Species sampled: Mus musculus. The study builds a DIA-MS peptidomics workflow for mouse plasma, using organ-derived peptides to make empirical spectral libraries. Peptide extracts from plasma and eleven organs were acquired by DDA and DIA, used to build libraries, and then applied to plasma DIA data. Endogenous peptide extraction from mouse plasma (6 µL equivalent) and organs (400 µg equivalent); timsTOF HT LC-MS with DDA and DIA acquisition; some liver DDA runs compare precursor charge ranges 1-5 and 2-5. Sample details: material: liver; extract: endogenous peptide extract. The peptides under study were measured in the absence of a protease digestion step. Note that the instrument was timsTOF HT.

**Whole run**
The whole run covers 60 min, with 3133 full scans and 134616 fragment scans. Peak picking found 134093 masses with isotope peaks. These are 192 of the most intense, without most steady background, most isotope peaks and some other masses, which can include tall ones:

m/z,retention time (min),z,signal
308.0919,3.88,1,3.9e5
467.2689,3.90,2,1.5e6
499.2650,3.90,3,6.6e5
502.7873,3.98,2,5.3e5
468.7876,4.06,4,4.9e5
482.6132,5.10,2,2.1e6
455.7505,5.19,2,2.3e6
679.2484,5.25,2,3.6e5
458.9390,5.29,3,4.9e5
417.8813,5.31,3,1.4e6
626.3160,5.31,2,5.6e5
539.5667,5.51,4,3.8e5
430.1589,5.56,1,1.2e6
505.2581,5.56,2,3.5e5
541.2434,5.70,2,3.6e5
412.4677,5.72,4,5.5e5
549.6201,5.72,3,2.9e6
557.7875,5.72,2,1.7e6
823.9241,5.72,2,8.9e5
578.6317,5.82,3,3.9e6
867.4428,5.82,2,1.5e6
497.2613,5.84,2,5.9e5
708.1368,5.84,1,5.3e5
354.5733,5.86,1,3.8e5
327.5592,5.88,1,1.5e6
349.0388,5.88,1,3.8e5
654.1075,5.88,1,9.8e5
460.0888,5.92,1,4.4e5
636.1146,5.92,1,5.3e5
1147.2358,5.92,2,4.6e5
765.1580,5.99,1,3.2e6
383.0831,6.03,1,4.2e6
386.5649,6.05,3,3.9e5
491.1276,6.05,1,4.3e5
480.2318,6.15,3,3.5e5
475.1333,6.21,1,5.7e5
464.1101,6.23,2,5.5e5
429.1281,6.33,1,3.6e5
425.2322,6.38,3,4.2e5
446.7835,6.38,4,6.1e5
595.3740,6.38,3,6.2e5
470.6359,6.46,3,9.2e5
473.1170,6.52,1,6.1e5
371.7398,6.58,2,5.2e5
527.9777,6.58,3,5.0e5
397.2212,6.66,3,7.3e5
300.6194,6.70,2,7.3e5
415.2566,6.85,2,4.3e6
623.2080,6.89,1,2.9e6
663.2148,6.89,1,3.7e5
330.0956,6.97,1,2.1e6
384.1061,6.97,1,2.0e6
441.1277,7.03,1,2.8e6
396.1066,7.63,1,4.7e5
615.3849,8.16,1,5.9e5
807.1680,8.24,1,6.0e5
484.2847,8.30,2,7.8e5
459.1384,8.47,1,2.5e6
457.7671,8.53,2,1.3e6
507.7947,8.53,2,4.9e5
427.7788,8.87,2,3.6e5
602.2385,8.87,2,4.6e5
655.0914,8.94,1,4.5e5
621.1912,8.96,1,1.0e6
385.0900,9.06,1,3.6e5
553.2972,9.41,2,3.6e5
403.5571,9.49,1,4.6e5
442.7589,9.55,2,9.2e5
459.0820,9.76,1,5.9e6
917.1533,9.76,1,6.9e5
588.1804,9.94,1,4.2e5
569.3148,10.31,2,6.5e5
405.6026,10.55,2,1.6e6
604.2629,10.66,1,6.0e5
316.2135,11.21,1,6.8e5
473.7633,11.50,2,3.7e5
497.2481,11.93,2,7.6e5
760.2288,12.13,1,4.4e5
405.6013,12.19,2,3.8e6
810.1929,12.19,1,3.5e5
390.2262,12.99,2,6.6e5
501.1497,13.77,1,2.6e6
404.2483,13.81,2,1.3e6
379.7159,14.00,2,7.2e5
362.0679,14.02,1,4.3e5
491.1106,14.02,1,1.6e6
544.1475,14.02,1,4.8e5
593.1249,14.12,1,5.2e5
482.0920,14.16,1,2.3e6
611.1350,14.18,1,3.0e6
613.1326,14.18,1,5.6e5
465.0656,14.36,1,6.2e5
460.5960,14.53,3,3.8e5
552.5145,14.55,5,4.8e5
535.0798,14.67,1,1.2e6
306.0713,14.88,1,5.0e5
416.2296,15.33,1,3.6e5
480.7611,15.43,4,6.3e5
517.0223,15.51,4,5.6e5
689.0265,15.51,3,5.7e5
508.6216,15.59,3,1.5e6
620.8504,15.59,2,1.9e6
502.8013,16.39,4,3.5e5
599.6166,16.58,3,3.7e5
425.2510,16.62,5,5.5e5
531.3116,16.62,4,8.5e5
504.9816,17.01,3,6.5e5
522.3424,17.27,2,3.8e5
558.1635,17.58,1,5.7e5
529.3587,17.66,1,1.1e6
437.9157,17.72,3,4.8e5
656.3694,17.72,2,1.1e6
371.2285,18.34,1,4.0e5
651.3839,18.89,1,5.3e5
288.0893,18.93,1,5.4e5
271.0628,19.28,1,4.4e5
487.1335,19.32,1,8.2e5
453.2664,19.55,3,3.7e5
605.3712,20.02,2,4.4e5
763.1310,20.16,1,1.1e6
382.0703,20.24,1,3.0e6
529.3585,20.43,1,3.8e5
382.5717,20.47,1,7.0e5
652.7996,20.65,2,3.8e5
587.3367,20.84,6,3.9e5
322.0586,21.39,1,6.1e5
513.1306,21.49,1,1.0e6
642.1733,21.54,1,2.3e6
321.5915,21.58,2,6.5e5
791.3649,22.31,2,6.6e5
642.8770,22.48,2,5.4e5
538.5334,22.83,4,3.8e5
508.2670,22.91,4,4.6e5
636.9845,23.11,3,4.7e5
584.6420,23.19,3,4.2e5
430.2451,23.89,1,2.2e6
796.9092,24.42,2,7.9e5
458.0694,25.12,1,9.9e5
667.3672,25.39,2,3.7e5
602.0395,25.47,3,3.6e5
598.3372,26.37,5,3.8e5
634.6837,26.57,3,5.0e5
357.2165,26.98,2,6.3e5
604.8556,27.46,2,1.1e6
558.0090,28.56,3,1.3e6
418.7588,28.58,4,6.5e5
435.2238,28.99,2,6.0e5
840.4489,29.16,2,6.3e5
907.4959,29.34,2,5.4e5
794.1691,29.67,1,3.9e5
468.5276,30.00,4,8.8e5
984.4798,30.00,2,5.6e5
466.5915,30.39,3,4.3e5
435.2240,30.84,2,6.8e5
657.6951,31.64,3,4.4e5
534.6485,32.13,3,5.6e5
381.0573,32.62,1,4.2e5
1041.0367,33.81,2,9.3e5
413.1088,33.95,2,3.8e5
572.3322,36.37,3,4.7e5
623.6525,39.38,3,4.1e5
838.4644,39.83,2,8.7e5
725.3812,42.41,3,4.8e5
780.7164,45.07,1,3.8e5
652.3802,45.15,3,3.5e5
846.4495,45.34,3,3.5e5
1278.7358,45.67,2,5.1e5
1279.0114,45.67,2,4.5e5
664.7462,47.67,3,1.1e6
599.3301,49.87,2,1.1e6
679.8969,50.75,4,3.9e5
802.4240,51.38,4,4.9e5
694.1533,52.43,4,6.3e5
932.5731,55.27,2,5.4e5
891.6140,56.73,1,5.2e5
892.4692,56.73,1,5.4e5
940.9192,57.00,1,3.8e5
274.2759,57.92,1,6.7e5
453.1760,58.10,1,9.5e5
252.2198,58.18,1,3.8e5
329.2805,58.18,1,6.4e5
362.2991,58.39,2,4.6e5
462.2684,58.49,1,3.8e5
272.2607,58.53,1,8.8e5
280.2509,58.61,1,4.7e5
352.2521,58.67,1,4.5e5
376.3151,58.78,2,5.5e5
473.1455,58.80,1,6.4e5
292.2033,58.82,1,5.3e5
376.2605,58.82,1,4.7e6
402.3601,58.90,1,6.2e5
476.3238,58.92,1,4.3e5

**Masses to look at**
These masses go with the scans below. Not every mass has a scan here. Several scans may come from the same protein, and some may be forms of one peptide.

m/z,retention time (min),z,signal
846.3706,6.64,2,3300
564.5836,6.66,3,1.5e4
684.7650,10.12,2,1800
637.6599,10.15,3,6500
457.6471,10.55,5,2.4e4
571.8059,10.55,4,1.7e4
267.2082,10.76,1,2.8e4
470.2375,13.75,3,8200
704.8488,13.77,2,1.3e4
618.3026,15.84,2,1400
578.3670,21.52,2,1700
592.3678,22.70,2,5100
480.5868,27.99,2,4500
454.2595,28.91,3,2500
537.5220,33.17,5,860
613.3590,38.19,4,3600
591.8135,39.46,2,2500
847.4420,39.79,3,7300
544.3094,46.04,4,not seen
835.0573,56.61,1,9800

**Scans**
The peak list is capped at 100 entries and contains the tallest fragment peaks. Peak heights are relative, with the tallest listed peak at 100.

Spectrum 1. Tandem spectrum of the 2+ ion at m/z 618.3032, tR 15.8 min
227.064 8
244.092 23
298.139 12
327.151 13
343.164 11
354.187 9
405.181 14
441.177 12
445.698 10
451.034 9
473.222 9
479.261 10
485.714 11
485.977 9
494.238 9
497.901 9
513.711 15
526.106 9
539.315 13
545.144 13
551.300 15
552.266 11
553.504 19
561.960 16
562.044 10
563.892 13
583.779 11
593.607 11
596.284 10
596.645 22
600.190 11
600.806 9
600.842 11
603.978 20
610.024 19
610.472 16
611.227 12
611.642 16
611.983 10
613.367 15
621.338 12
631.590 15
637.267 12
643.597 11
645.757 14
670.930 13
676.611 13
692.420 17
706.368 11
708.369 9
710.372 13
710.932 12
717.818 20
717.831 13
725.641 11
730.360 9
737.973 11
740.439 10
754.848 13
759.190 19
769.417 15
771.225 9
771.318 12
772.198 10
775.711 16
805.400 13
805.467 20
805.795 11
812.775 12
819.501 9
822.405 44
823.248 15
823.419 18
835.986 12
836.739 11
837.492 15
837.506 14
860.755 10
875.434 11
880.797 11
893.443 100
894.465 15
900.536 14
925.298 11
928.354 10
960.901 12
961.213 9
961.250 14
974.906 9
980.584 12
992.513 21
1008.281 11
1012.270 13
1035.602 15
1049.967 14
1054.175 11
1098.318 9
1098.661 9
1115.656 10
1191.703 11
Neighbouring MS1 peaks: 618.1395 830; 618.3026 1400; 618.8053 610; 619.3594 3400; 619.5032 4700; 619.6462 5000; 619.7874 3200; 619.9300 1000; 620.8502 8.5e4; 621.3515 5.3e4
Peptide: DQVANSAFVER
Assignment confidence: 95%
Source protein: Heat shock protein HSP 90-alpha (Hsp90aa1, P07901)
Ion assignments: 227.06 is b2-NH3, 244.09 is b2, 343.16 is b3, 621.34 is y5, 708.37 is y6, 822.41 is y7, 875.43 is y8-H2O, 893.44 is y8, 992.51 is y9

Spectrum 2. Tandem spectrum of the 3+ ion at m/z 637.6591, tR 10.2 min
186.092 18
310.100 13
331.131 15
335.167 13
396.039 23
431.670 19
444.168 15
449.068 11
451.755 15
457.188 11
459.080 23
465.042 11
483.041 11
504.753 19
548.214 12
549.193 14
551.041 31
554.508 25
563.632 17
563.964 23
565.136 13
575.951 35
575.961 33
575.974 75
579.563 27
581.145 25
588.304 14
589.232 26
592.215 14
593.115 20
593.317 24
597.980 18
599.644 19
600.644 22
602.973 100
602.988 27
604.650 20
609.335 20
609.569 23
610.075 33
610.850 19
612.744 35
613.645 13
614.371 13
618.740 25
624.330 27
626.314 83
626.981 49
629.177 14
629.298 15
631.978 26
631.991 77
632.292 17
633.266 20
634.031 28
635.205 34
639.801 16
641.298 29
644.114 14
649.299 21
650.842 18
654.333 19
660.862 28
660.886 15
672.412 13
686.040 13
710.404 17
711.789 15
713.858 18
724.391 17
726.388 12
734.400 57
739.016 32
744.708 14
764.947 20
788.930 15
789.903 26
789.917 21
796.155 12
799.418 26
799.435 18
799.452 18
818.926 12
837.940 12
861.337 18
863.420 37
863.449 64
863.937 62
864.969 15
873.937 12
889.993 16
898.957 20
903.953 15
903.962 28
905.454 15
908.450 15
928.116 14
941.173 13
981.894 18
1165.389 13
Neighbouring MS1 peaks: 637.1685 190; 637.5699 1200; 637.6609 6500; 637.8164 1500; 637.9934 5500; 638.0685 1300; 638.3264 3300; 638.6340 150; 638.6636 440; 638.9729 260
Peptide: NAEEFTKKYGEKRPVD
Assignment confidence: 90%
Source protein: Ubiquitin-conjugating enzyme E2 L3 (Ube2l3, P68037)
Ion assignments: 444.17 is b4, 575.96 is y14+++, 599.64 is y15+++, 614.37 is y5, 631.98 is prec-NH3+++, 649.30 is b11++, 660.86 is y11++, 726.39 is y6-NH3, 734.40 is y12++, 789.92 is y13-H2O++, 863.45 is y14++, 898.96 is y15++

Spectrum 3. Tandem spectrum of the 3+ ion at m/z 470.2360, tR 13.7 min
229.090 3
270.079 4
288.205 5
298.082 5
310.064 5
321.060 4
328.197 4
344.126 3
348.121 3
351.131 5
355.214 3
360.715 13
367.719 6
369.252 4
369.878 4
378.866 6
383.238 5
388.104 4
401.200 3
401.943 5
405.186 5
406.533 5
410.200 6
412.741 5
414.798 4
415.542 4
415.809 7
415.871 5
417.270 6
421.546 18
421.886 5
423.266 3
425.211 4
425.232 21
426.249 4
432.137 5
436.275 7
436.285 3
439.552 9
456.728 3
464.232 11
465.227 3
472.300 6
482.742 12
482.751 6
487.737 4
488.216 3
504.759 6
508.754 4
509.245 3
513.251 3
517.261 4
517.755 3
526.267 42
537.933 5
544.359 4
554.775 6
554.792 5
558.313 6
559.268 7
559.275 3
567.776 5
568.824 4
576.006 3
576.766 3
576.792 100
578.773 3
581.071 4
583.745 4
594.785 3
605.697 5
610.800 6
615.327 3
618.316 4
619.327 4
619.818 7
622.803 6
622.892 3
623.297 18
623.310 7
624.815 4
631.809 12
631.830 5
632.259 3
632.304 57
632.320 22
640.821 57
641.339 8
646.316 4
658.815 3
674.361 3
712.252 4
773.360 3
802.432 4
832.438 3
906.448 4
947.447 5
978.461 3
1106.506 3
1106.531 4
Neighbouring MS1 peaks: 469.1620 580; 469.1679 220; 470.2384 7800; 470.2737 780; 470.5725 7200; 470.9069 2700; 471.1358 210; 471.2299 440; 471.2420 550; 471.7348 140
Peptide: GAQTSDEERFLR
Assignment confidence: 99%
Source protein: SRA stem-loop-interacting RNA-binding protein, mitochondrial (Slirp, Q9D8T7)
Ion assignments: 288.21 is y2, 360.72 is y5++, 425.23 is y6++, 464.23 is prec-H2O+++, 482.75 is y7++, 517.26 is y8-H2O++, 517.76 is y8-NH3++, 526.27 is y8++, 576.79 is y9++, 631.81 is y10-H2O++, 632.30 is y10-NH3++, 640.82 is y10++, 832.44 is y6-NH3

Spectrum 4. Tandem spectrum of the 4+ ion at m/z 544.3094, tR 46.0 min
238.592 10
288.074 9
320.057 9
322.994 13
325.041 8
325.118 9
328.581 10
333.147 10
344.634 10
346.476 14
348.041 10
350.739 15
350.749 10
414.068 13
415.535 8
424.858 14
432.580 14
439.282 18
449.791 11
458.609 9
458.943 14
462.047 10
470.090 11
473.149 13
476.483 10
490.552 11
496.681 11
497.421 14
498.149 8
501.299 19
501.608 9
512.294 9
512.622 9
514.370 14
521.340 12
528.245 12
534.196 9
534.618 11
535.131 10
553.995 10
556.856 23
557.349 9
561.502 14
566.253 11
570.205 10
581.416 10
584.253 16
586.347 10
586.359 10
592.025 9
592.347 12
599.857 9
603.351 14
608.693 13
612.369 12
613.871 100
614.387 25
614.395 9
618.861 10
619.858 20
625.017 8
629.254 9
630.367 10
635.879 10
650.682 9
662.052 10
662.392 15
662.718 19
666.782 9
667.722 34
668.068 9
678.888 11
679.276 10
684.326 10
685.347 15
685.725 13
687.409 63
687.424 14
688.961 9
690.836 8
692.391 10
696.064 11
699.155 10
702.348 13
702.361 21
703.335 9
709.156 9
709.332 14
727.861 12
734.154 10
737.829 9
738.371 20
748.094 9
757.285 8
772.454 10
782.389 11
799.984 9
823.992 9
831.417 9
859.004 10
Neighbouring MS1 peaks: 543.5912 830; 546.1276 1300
Peptide: (+42.01)-MDLKTAVFNAARDGKLRLL
Assignment confidence: 99%
Source protein: Protein fem-1 homolog C (Fem1c, Q8CEF1)
Ion assignments: 458.61 is y12+++, 458.94 is y12+++ 13C, 514.37 is y4, 521.34 is y9++, 556.86 is y10++, 613.87 is y11++, 667.72 is y18+++, 678.89 is y12-NH3++, 684.33 is b6-H2O, 687.41 is y12++, 702.35 is b6, 738.37 is b13++, 772.45 is y14++

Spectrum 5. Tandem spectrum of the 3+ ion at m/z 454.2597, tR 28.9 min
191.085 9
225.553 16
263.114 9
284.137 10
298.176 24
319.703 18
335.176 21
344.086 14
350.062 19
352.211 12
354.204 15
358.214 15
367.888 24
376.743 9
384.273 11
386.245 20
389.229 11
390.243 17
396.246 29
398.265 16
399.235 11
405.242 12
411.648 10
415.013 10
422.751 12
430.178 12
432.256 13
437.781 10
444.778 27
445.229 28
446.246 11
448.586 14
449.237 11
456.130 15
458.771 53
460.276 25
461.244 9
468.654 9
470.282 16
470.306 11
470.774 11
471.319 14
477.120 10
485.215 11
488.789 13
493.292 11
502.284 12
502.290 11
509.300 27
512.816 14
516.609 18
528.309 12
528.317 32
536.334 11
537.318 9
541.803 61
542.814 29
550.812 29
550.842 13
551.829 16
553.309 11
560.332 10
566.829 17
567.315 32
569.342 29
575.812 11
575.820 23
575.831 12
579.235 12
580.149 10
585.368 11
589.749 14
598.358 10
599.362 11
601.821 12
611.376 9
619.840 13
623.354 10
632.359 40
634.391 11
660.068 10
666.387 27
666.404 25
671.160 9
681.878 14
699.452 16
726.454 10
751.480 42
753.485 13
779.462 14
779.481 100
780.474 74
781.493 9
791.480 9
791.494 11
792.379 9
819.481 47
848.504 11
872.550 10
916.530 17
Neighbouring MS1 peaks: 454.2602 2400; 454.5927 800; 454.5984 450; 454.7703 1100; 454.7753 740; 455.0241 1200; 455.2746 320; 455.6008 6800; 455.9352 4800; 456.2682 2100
Peptide: PLARDLLHPSLE
Assignment confidence: 99%
Source protein: Small ribosomal subunit protein eS27-like (Rps27l, Q6ZWY3)
Ion assignments: 298.18 is int(PSL), 390.24 is b7++, 445.23 is y4, 448.59 is prec-NH3+++, 458.77 is b8++, 541.80 is b10-H2O++, 550.81 is b10++, 553.31 is b5, 575.81 is y10++, 598.36 is b11-H2O++, 623.35 is y11-H2O++, 632.36 is y11++, 666.39 is b6, 751.48 is a7, 779.48 is b7, 916.53 is b8

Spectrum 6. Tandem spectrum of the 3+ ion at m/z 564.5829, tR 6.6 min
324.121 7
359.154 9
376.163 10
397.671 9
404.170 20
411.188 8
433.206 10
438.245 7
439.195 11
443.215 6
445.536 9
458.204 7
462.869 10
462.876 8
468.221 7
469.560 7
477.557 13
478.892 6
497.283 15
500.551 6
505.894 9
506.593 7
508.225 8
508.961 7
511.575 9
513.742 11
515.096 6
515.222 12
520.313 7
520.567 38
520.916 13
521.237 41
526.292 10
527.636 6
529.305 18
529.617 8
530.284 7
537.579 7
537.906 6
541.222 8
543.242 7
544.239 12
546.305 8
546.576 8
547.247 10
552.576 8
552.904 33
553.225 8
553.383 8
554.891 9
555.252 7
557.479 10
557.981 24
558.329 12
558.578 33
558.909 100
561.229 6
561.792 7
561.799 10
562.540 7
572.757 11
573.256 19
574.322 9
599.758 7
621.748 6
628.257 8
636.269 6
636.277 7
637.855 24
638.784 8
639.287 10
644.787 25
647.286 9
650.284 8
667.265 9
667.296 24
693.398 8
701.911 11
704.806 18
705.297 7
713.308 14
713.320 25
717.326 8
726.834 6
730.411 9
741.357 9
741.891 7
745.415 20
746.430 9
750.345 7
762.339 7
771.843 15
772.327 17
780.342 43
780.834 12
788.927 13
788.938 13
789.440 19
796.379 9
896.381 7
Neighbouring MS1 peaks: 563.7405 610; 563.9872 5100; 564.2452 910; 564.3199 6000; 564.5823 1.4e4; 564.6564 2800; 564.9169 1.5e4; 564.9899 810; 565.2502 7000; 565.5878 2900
Peptide: (+42.01)-SHHWGYSKHNGPEN
Assignment confidence: 90%
Source protein: Carbonic anhydrase 2 (Ca2, P00920)
Ion assignments: 359.15 is y3, 404.17 is b3, 543.24 is y10-NH3++, 558.58 is prec-H2O+++, 558.91 is prec-NH3+++, 572.76 is b9-H2O++, 573.26 is b9-NH3++, 636.28 is y11-NH3++, 638.78 is b10++, 639.29 is b10++ 13C, 644.79 is y11++, 667.30 is b11++, 704.81 is y12-NH3++, 713.32 is y12++, 780.34 is b13++

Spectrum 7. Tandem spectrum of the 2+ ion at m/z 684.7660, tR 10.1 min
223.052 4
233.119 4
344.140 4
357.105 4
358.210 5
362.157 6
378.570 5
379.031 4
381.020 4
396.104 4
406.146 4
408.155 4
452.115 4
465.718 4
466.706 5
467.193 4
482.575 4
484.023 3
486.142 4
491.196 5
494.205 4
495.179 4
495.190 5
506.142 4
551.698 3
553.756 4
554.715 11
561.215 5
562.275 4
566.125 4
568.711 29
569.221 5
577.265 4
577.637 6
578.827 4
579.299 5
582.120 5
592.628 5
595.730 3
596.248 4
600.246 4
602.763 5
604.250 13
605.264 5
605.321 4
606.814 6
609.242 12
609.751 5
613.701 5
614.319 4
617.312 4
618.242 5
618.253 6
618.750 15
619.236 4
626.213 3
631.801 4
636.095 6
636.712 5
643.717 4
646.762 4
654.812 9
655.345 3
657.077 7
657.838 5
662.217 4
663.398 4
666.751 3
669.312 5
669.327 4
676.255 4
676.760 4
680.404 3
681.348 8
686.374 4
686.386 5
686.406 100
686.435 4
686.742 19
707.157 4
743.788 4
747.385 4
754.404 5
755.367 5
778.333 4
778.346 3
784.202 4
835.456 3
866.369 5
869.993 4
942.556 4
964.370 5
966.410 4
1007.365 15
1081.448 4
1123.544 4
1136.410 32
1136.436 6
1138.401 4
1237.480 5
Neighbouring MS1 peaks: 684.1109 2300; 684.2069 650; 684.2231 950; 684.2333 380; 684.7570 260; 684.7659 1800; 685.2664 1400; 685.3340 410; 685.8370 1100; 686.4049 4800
Peptide: GDDDTSRMEEVD
Assignment confidence: 99%
Source protein: Heat shock protein HSP 90-alpha (Hsp90aa1, P07901)
Ion assignments: 344.14 is y3-H2O, 362.16 is y3, 486.14 is b5-H2O, 491.20 is y4, 495.19 is b9-H2O++, 568.71 is b10++, 609.24 is b11-H2O++, 618.24 is b11++, 676.26 is prec-NH3++, 676.76 is prec-NH3++ 13C, 778.35 is y6, 966.41 is y8, 1007.37 is b9, 1081.45 is y9, 1136.41 is b10

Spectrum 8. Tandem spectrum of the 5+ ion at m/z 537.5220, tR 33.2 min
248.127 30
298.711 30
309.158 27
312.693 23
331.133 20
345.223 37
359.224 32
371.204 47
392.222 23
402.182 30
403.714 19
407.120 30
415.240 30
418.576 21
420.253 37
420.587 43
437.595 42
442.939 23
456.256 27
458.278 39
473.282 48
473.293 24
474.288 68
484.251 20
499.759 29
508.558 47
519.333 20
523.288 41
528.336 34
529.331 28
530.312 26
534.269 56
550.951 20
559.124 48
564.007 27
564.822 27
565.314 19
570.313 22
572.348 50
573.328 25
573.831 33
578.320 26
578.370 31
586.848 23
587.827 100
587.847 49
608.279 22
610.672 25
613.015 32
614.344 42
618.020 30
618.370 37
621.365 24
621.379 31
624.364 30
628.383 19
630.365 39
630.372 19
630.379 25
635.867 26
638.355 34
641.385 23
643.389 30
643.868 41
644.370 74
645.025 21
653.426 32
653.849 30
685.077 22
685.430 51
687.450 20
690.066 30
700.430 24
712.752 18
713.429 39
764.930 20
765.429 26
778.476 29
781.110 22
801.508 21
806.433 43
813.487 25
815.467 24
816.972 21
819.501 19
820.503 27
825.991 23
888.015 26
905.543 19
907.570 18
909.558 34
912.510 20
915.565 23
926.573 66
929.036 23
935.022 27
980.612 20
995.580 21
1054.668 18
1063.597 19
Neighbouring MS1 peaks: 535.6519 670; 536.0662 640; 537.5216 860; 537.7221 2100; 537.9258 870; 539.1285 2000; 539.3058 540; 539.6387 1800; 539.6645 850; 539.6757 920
Peptide: RYVDRQKLNLLETKLQLVQGIR
Assignment confidence: 99%
Source protein: Protein PAT1 homolog 1 (Patl1, Q3TC46)
Ion assignments: 345.22 is y3, 371.20 is int(VDR), 456.26 is y4-NH3, 473.28 is y4, 534.27 is b4, 572.35 is y5, 578.32 is b9-H2O++, 624.36 is b15+++, 643.87 is b10++, 685.43 is y6, 764.93 is b12++, 765.43 is b12++ 13C, 813.49 is y7, 926.57 is y8, 1054.67 is y9

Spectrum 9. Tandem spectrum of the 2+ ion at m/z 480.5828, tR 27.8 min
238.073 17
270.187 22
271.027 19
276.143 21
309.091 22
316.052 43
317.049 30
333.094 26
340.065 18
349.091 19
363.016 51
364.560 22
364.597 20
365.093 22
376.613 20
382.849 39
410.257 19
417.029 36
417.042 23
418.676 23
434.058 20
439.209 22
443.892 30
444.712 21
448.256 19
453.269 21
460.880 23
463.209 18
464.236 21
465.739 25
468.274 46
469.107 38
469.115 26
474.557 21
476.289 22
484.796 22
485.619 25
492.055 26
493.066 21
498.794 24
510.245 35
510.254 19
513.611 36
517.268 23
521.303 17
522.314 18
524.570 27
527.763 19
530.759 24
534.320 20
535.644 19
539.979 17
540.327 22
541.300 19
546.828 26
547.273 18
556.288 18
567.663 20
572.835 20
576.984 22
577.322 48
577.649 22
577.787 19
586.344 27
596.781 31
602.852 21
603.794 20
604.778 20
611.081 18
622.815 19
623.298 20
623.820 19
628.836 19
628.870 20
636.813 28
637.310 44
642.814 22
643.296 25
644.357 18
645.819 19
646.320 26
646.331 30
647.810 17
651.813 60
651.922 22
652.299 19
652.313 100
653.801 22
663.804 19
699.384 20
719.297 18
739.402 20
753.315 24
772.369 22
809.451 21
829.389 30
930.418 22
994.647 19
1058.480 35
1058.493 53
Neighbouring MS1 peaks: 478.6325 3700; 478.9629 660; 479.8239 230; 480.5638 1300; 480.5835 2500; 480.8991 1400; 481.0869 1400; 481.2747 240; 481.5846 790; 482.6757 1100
Peptide: no confident match

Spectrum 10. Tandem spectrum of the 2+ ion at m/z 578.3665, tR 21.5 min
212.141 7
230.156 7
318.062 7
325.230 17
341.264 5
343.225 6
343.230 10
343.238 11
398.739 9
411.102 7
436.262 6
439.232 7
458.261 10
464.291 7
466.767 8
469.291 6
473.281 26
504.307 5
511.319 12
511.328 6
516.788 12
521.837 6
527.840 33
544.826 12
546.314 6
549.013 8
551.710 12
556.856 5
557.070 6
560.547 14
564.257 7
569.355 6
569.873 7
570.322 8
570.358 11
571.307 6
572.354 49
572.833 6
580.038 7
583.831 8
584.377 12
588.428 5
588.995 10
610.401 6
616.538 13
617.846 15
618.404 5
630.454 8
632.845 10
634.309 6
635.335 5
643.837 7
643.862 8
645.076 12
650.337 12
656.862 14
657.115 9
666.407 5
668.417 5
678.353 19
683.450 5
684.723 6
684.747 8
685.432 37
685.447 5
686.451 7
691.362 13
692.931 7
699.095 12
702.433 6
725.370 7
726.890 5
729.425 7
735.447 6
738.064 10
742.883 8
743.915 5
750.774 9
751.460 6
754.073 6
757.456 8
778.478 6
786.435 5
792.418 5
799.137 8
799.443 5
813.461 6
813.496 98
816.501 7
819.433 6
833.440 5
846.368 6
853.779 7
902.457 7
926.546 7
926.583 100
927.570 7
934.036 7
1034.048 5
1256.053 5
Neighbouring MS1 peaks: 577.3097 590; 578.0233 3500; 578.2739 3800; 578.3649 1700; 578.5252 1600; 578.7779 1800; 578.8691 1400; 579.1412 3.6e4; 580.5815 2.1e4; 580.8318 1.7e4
Relative to scan 8, the neutral mass is about 1527.86 Da lighter. Shared peaks include that scan's y4, y5, y6, y7 and y8.
Peptide: TKLQLVQGIR
Assignment confidence: 99%
Source protein: Protein PAT1 homolog 1 (Patl1, Q3TC46)
Ion assignments: 212.14 is b2-H2O, 325.23 is b3-H2O, 343.23 is y6++, 343.23 is b3, 398.74 is y7-NH3++, 473.28 is y4, 527.84 is y9++, 569.36 is prec-H2O++, 572.35 is y5, 584.38 is b5, 666.41 is b6-NH3, 668.42 is y6-NH3, 683.45 is b6, 685.43 is y6, 813.50 is y7, 926.58 is y8

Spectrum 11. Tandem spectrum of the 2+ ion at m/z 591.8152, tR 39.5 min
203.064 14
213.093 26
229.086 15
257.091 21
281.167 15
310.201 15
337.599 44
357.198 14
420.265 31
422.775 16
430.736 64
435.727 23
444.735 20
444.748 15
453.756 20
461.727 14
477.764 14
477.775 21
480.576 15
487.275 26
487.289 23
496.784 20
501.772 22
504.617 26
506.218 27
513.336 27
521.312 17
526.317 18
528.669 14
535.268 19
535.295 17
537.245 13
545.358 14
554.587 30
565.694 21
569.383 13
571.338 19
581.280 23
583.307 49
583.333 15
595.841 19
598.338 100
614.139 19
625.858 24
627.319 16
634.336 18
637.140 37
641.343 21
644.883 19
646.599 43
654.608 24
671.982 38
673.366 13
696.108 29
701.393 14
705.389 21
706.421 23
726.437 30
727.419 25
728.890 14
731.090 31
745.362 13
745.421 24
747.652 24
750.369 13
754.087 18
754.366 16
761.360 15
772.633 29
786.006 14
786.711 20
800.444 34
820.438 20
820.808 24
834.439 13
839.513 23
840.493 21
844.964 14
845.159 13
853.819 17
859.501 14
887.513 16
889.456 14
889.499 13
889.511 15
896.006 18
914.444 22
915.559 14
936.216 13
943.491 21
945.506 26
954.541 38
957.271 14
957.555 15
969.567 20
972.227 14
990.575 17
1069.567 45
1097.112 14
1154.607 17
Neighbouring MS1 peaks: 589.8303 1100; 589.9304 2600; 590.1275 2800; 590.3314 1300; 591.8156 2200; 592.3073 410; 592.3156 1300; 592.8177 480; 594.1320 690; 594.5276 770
Peptide: (+42.01)-ADDLKRFLY
Assignment confidence: 99%
Source protein: Ragulator complex protein LAMTOR3 (Lamtor3, O88653)
Ion assignments: 229.09 is b2, 420.27 is y6++, 435.73 is b7-H2O++, 444.74 is b7++, 477.78 is y7++, 535.30 is y8++, 583.31 is prec-NH3++, 598.34 is y4, 726.44 is y5, 839.51 is y6, 954.54 is y7, 1069.57 is y8

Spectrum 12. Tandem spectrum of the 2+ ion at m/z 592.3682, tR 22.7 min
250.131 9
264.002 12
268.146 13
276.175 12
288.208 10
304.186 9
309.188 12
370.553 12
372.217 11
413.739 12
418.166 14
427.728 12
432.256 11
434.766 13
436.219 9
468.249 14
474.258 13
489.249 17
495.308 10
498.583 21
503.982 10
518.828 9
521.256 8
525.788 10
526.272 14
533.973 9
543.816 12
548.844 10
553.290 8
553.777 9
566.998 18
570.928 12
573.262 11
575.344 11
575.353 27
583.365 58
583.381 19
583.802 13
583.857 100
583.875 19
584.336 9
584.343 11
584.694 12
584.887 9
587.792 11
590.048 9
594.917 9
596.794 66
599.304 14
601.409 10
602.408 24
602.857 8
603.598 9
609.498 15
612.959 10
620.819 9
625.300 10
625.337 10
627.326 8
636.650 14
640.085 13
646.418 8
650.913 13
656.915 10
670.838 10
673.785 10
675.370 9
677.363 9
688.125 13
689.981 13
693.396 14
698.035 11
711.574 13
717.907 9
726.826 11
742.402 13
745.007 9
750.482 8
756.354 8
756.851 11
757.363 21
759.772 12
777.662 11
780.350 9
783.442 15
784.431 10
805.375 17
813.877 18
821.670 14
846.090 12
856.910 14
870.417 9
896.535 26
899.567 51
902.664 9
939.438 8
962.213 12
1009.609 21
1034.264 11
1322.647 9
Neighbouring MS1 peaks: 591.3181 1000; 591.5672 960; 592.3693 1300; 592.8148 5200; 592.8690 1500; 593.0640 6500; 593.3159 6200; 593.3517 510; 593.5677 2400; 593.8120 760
Peptide: QRAQVSLLIR
Assignment confidence: 95%
Source protein: Prohibitin-2 (Phb2, O35129)
Ion assignments: 288.21 is y2, 583.37 is prec-H2O++, 583.86 is prec-NH3++, 601.41 is y5, 783.44 is b7, 896.54 is b8, 899.57 is y8, 1009.61 is b9

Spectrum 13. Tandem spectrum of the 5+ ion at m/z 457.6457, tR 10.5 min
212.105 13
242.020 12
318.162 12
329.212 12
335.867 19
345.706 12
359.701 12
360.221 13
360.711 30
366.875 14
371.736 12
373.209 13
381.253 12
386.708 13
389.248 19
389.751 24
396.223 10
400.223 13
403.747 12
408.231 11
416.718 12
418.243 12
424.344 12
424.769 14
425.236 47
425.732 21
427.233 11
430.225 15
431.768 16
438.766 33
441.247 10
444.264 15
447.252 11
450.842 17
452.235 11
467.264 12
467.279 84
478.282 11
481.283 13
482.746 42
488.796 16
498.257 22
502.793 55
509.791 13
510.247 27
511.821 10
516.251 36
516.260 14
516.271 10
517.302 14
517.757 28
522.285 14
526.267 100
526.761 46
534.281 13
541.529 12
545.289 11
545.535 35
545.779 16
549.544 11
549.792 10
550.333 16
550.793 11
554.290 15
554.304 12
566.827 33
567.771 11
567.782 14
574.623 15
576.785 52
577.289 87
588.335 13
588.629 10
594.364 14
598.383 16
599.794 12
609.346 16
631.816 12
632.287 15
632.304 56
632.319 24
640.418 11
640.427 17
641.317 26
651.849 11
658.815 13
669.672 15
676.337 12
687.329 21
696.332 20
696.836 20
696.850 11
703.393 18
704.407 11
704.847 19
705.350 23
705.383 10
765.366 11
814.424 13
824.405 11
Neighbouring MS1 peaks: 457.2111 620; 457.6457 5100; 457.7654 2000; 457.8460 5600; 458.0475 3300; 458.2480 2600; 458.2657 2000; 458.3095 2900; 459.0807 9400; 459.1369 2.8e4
Relative to scan 3, this peptide measures about 875.51 Da heavier. Shared peaks include scan 3's y5++, y6++, y7++, y8++ and y9++.
Peptide: AQRAKALHGAQTSDEERFLR
Assignment confidence: 90%
Source protein: SRA stem-loop-interacting RNA-binding protein, mitochondrial (Slirp, Q9D8T7)
Ion assignments: 360.71 is y5++, 416.72 is y6-NH3++, 418.24 is y3-NH3, 425.24 is y6++, 438.77 is b8++, 467.28 is b9++, 482.75 is y7++, 502.79 is b10++, 517.76 is y8-NH3++, 526.27 is y8++, 566.83 is b11++, 567.78 is y9-H2O++, 576.79 is y9++, 577.29 is y15+++, 609.35 is b6-NH3, 631.82 is y10-H2O++, 632.30 is y10-NH3++, 651.85 is b13-H2O++, 676.34 is y11++, 696.33 is y12-NH3++, 696.84 is y12-NH3++ 13C, 703.39 is y5-NH3, 704.85 is y12++, 705.35 is y12++ 13C

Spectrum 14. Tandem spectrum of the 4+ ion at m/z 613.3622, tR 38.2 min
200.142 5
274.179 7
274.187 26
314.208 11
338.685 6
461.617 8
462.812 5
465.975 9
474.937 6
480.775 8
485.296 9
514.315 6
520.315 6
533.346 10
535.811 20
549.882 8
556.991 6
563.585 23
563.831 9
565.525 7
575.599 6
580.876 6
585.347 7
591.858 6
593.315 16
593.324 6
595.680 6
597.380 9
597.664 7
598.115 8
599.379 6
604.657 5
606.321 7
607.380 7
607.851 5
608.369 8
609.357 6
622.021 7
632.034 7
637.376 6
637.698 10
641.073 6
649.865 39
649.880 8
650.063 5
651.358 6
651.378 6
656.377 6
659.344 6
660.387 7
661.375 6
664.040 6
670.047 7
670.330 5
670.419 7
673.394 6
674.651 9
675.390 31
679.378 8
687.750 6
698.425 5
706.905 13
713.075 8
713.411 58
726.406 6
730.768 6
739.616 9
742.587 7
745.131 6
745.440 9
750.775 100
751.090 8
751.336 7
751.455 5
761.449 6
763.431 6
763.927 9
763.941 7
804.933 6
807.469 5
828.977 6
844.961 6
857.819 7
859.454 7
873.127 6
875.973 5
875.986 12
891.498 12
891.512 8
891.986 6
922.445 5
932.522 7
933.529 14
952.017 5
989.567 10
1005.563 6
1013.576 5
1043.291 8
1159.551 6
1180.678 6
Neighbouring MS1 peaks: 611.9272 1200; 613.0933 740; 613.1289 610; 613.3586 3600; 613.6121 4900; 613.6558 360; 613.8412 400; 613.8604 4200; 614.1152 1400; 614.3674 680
Peptide: SLLLNKGAKNILDVARQLNDVR
Assignment confidence: 99%
Source protein: Porphobilinogen deaminase (Hmbs, P22907)
Ion assignments: 274.19 is y2, 314.21 is b3, 520.32 is b10++, 535.81 is y9++, 593.32 is y10++, 637.38 is y17+++, 649.87 is y11++, 650.06 is b18+++, 675.39 is y18+++, 713.08 is y19+++, 726.41 is b20+++, 750.78 is y20+++, 763.43 is y13++, 763.93 is y13++ 13C, 891.50 is y16++

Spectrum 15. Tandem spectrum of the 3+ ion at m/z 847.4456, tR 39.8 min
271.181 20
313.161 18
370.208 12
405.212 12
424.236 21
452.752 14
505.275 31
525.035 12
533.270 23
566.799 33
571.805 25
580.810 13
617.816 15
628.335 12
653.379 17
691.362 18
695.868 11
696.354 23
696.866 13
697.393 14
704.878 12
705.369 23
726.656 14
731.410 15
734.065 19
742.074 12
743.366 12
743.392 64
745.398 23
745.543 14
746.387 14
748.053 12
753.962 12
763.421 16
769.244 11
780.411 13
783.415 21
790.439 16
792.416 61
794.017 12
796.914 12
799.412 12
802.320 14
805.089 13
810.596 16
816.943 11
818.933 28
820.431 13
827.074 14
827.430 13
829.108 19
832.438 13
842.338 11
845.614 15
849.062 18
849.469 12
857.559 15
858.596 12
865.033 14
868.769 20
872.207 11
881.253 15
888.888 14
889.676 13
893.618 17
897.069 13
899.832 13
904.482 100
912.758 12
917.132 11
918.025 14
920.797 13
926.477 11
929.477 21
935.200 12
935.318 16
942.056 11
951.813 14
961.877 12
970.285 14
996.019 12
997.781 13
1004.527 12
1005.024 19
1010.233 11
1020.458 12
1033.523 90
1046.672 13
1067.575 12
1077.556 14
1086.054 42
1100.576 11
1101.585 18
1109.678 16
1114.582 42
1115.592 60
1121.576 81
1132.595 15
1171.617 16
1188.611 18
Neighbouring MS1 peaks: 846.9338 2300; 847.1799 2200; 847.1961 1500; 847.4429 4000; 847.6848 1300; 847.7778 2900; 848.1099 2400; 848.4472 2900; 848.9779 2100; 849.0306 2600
Peptide: AGAVAYGVRESVFTVEGGHRAIFF
Assignment confidence: 99%
Source protein: Prohibitin-2 (Phb2, O35129)
Ion assignments: 313.16 is y2, 370.21 is b5, 405.21 is int(AVAY), 424.24 is y7++, 452.75 is y8++, 505.28 is a6, 533.27 is b6, 566.80 is y10++, 571.81 is b12-H2O++, 580.81 is b12++, 653.38 is y5, 695.87 is b14-H2O++, 696.35 is b14-NH3++, 704.88 is b14++, 745.40 is b15-H2O++, 790.44 is y6, 818.93 is b16++, 904.48 is y8, 926.48 is y16++, 996.02 is y18-NH3++, 1004.53 is y18++, 1005.02 is y18++ 13C, 1033.52 is y9, 1077.56 is y19-NH3++, 1086.05 is y19++, 1114.58 is b22++, 1121.58 is y20++, 1132.60 is y10

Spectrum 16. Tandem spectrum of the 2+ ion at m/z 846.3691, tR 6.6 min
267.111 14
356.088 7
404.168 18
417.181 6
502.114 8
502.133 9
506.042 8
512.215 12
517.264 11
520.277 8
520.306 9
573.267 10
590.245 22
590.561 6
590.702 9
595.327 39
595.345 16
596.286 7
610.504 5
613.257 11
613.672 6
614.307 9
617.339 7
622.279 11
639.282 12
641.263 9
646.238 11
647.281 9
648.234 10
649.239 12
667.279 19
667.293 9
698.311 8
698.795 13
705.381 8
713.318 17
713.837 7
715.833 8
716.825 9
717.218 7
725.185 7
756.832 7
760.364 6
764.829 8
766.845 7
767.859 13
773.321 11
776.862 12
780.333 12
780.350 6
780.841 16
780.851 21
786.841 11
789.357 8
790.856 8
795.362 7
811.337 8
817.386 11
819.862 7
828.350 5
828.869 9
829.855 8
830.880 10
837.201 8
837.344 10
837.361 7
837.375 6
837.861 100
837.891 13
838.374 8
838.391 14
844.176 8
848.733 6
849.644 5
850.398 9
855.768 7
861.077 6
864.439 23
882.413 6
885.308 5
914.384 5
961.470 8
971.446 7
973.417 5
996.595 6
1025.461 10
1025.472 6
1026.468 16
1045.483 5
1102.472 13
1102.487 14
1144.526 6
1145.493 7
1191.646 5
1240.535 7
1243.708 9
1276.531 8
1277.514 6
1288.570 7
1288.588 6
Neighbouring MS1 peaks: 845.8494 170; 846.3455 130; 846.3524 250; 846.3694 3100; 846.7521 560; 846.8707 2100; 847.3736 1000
Same neutral mass as scan 6, in a different charge state and at about the same time. The peaks in common include that scan's b3, b11++, b13++ and y12++.
Peptide: (+42.01)-SHHWGYSKHNGPEN
Assignment confidence: 99%
Source protein: Carbonic anhydrase 2 (Ca2, P00920)
Ion assignments: 267.11 is b2, 404.17 is b3, 512.22 is y5-H2O, 590.25 is b4, 647.28 is b5, 667.28 is y6, 667.29 is b11++, 713.32 is y12++, 715.83 is b12++, 773.32 is y13-NH3++, 780.35 is b13++, 795.36 is y7, 837.36 is prec-H2O++, 837.86 is prec-NH3++, 882.41 is y8, 1025.46 is b8, 1045.48 is y9, 1102.49 is y10, 1144.53 is b9-H2O, 1145.49 is b9-NH3, 1288.57 is y11

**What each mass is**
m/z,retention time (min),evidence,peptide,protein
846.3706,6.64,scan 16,(+42.01)-SHHWGYSKHNGPEN,Ca2
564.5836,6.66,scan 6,(+42.01)-SHHWGYSKHNGPEN,Ca2
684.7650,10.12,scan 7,GDDDTSRMEEVD,Hsp90aa1
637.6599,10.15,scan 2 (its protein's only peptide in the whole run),NAEEFTKKYGEKRPVD,Ube2l3 (rests on one peptide)
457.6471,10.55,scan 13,AQRAKALHGAQTSDEERFLR,Slirp
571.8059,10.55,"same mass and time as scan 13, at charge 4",AQRAKALHGAQTSDEERFLR,Slirp
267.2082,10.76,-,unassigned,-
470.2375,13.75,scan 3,GAQTSDEERFLR,Slirp
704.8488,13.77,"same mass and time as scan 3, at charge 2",GAQTSDEERFLR,Slirp
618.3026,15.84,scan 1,DQVANSAFVER,Hsp90aa1
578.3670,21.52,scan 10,TKLQLVQGIR,Patl1
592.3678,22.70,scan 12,QRAQVSLLIR,Phb2
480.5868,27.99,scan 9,unassigned,-
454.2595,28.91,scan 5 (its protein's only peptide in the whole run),PLARDLLHPSLE,Rps27l (rests on one peptide)
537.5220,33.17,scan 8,RYVDRQKLNLLETKLQLVQGIR,Patl1
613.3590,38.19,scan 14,SLLLNKGAKNILDVARQLNDVR,Hmbs
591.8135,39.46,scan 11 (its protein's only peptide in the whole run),(+42.01)-ADDLKRFLY,Lamtor3 (rests on one peptide)
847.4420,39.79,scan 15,AGAVAYGVRESVFTVEGGHRAIFF,Phb2
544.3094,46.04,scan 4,(+42.01)-MDLKTAVFNAARDGKLRLL,Fem1c
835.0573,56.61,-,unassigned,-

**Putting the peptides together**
- Scans 1 and 7: 2 peptides of Heat shock protein HSP 90-alpha (Hsp90aa1, P07901). These scans cover residues 501-511 and 722-733 of its 733 residues.
- Scans 3 and 13: 2 peptides of SRA stem-loop-interacting RNA-binding protein, mitochondrial (Slirp, Q9D8T7). These scans cover residues 93-112 of its 112 residues.
- Scans 8 and 10: 2 peptides of Protein PAT1 homolog 1 (Patl1, Q3TC46). These scans cover residues 749-770 of its 770 residues.
- Scans 12 and 15: 2 peptides of Prohibitin-2 (Phb2, O35129). These scans cover residues 29-52 and 156-165 of its 299 residues.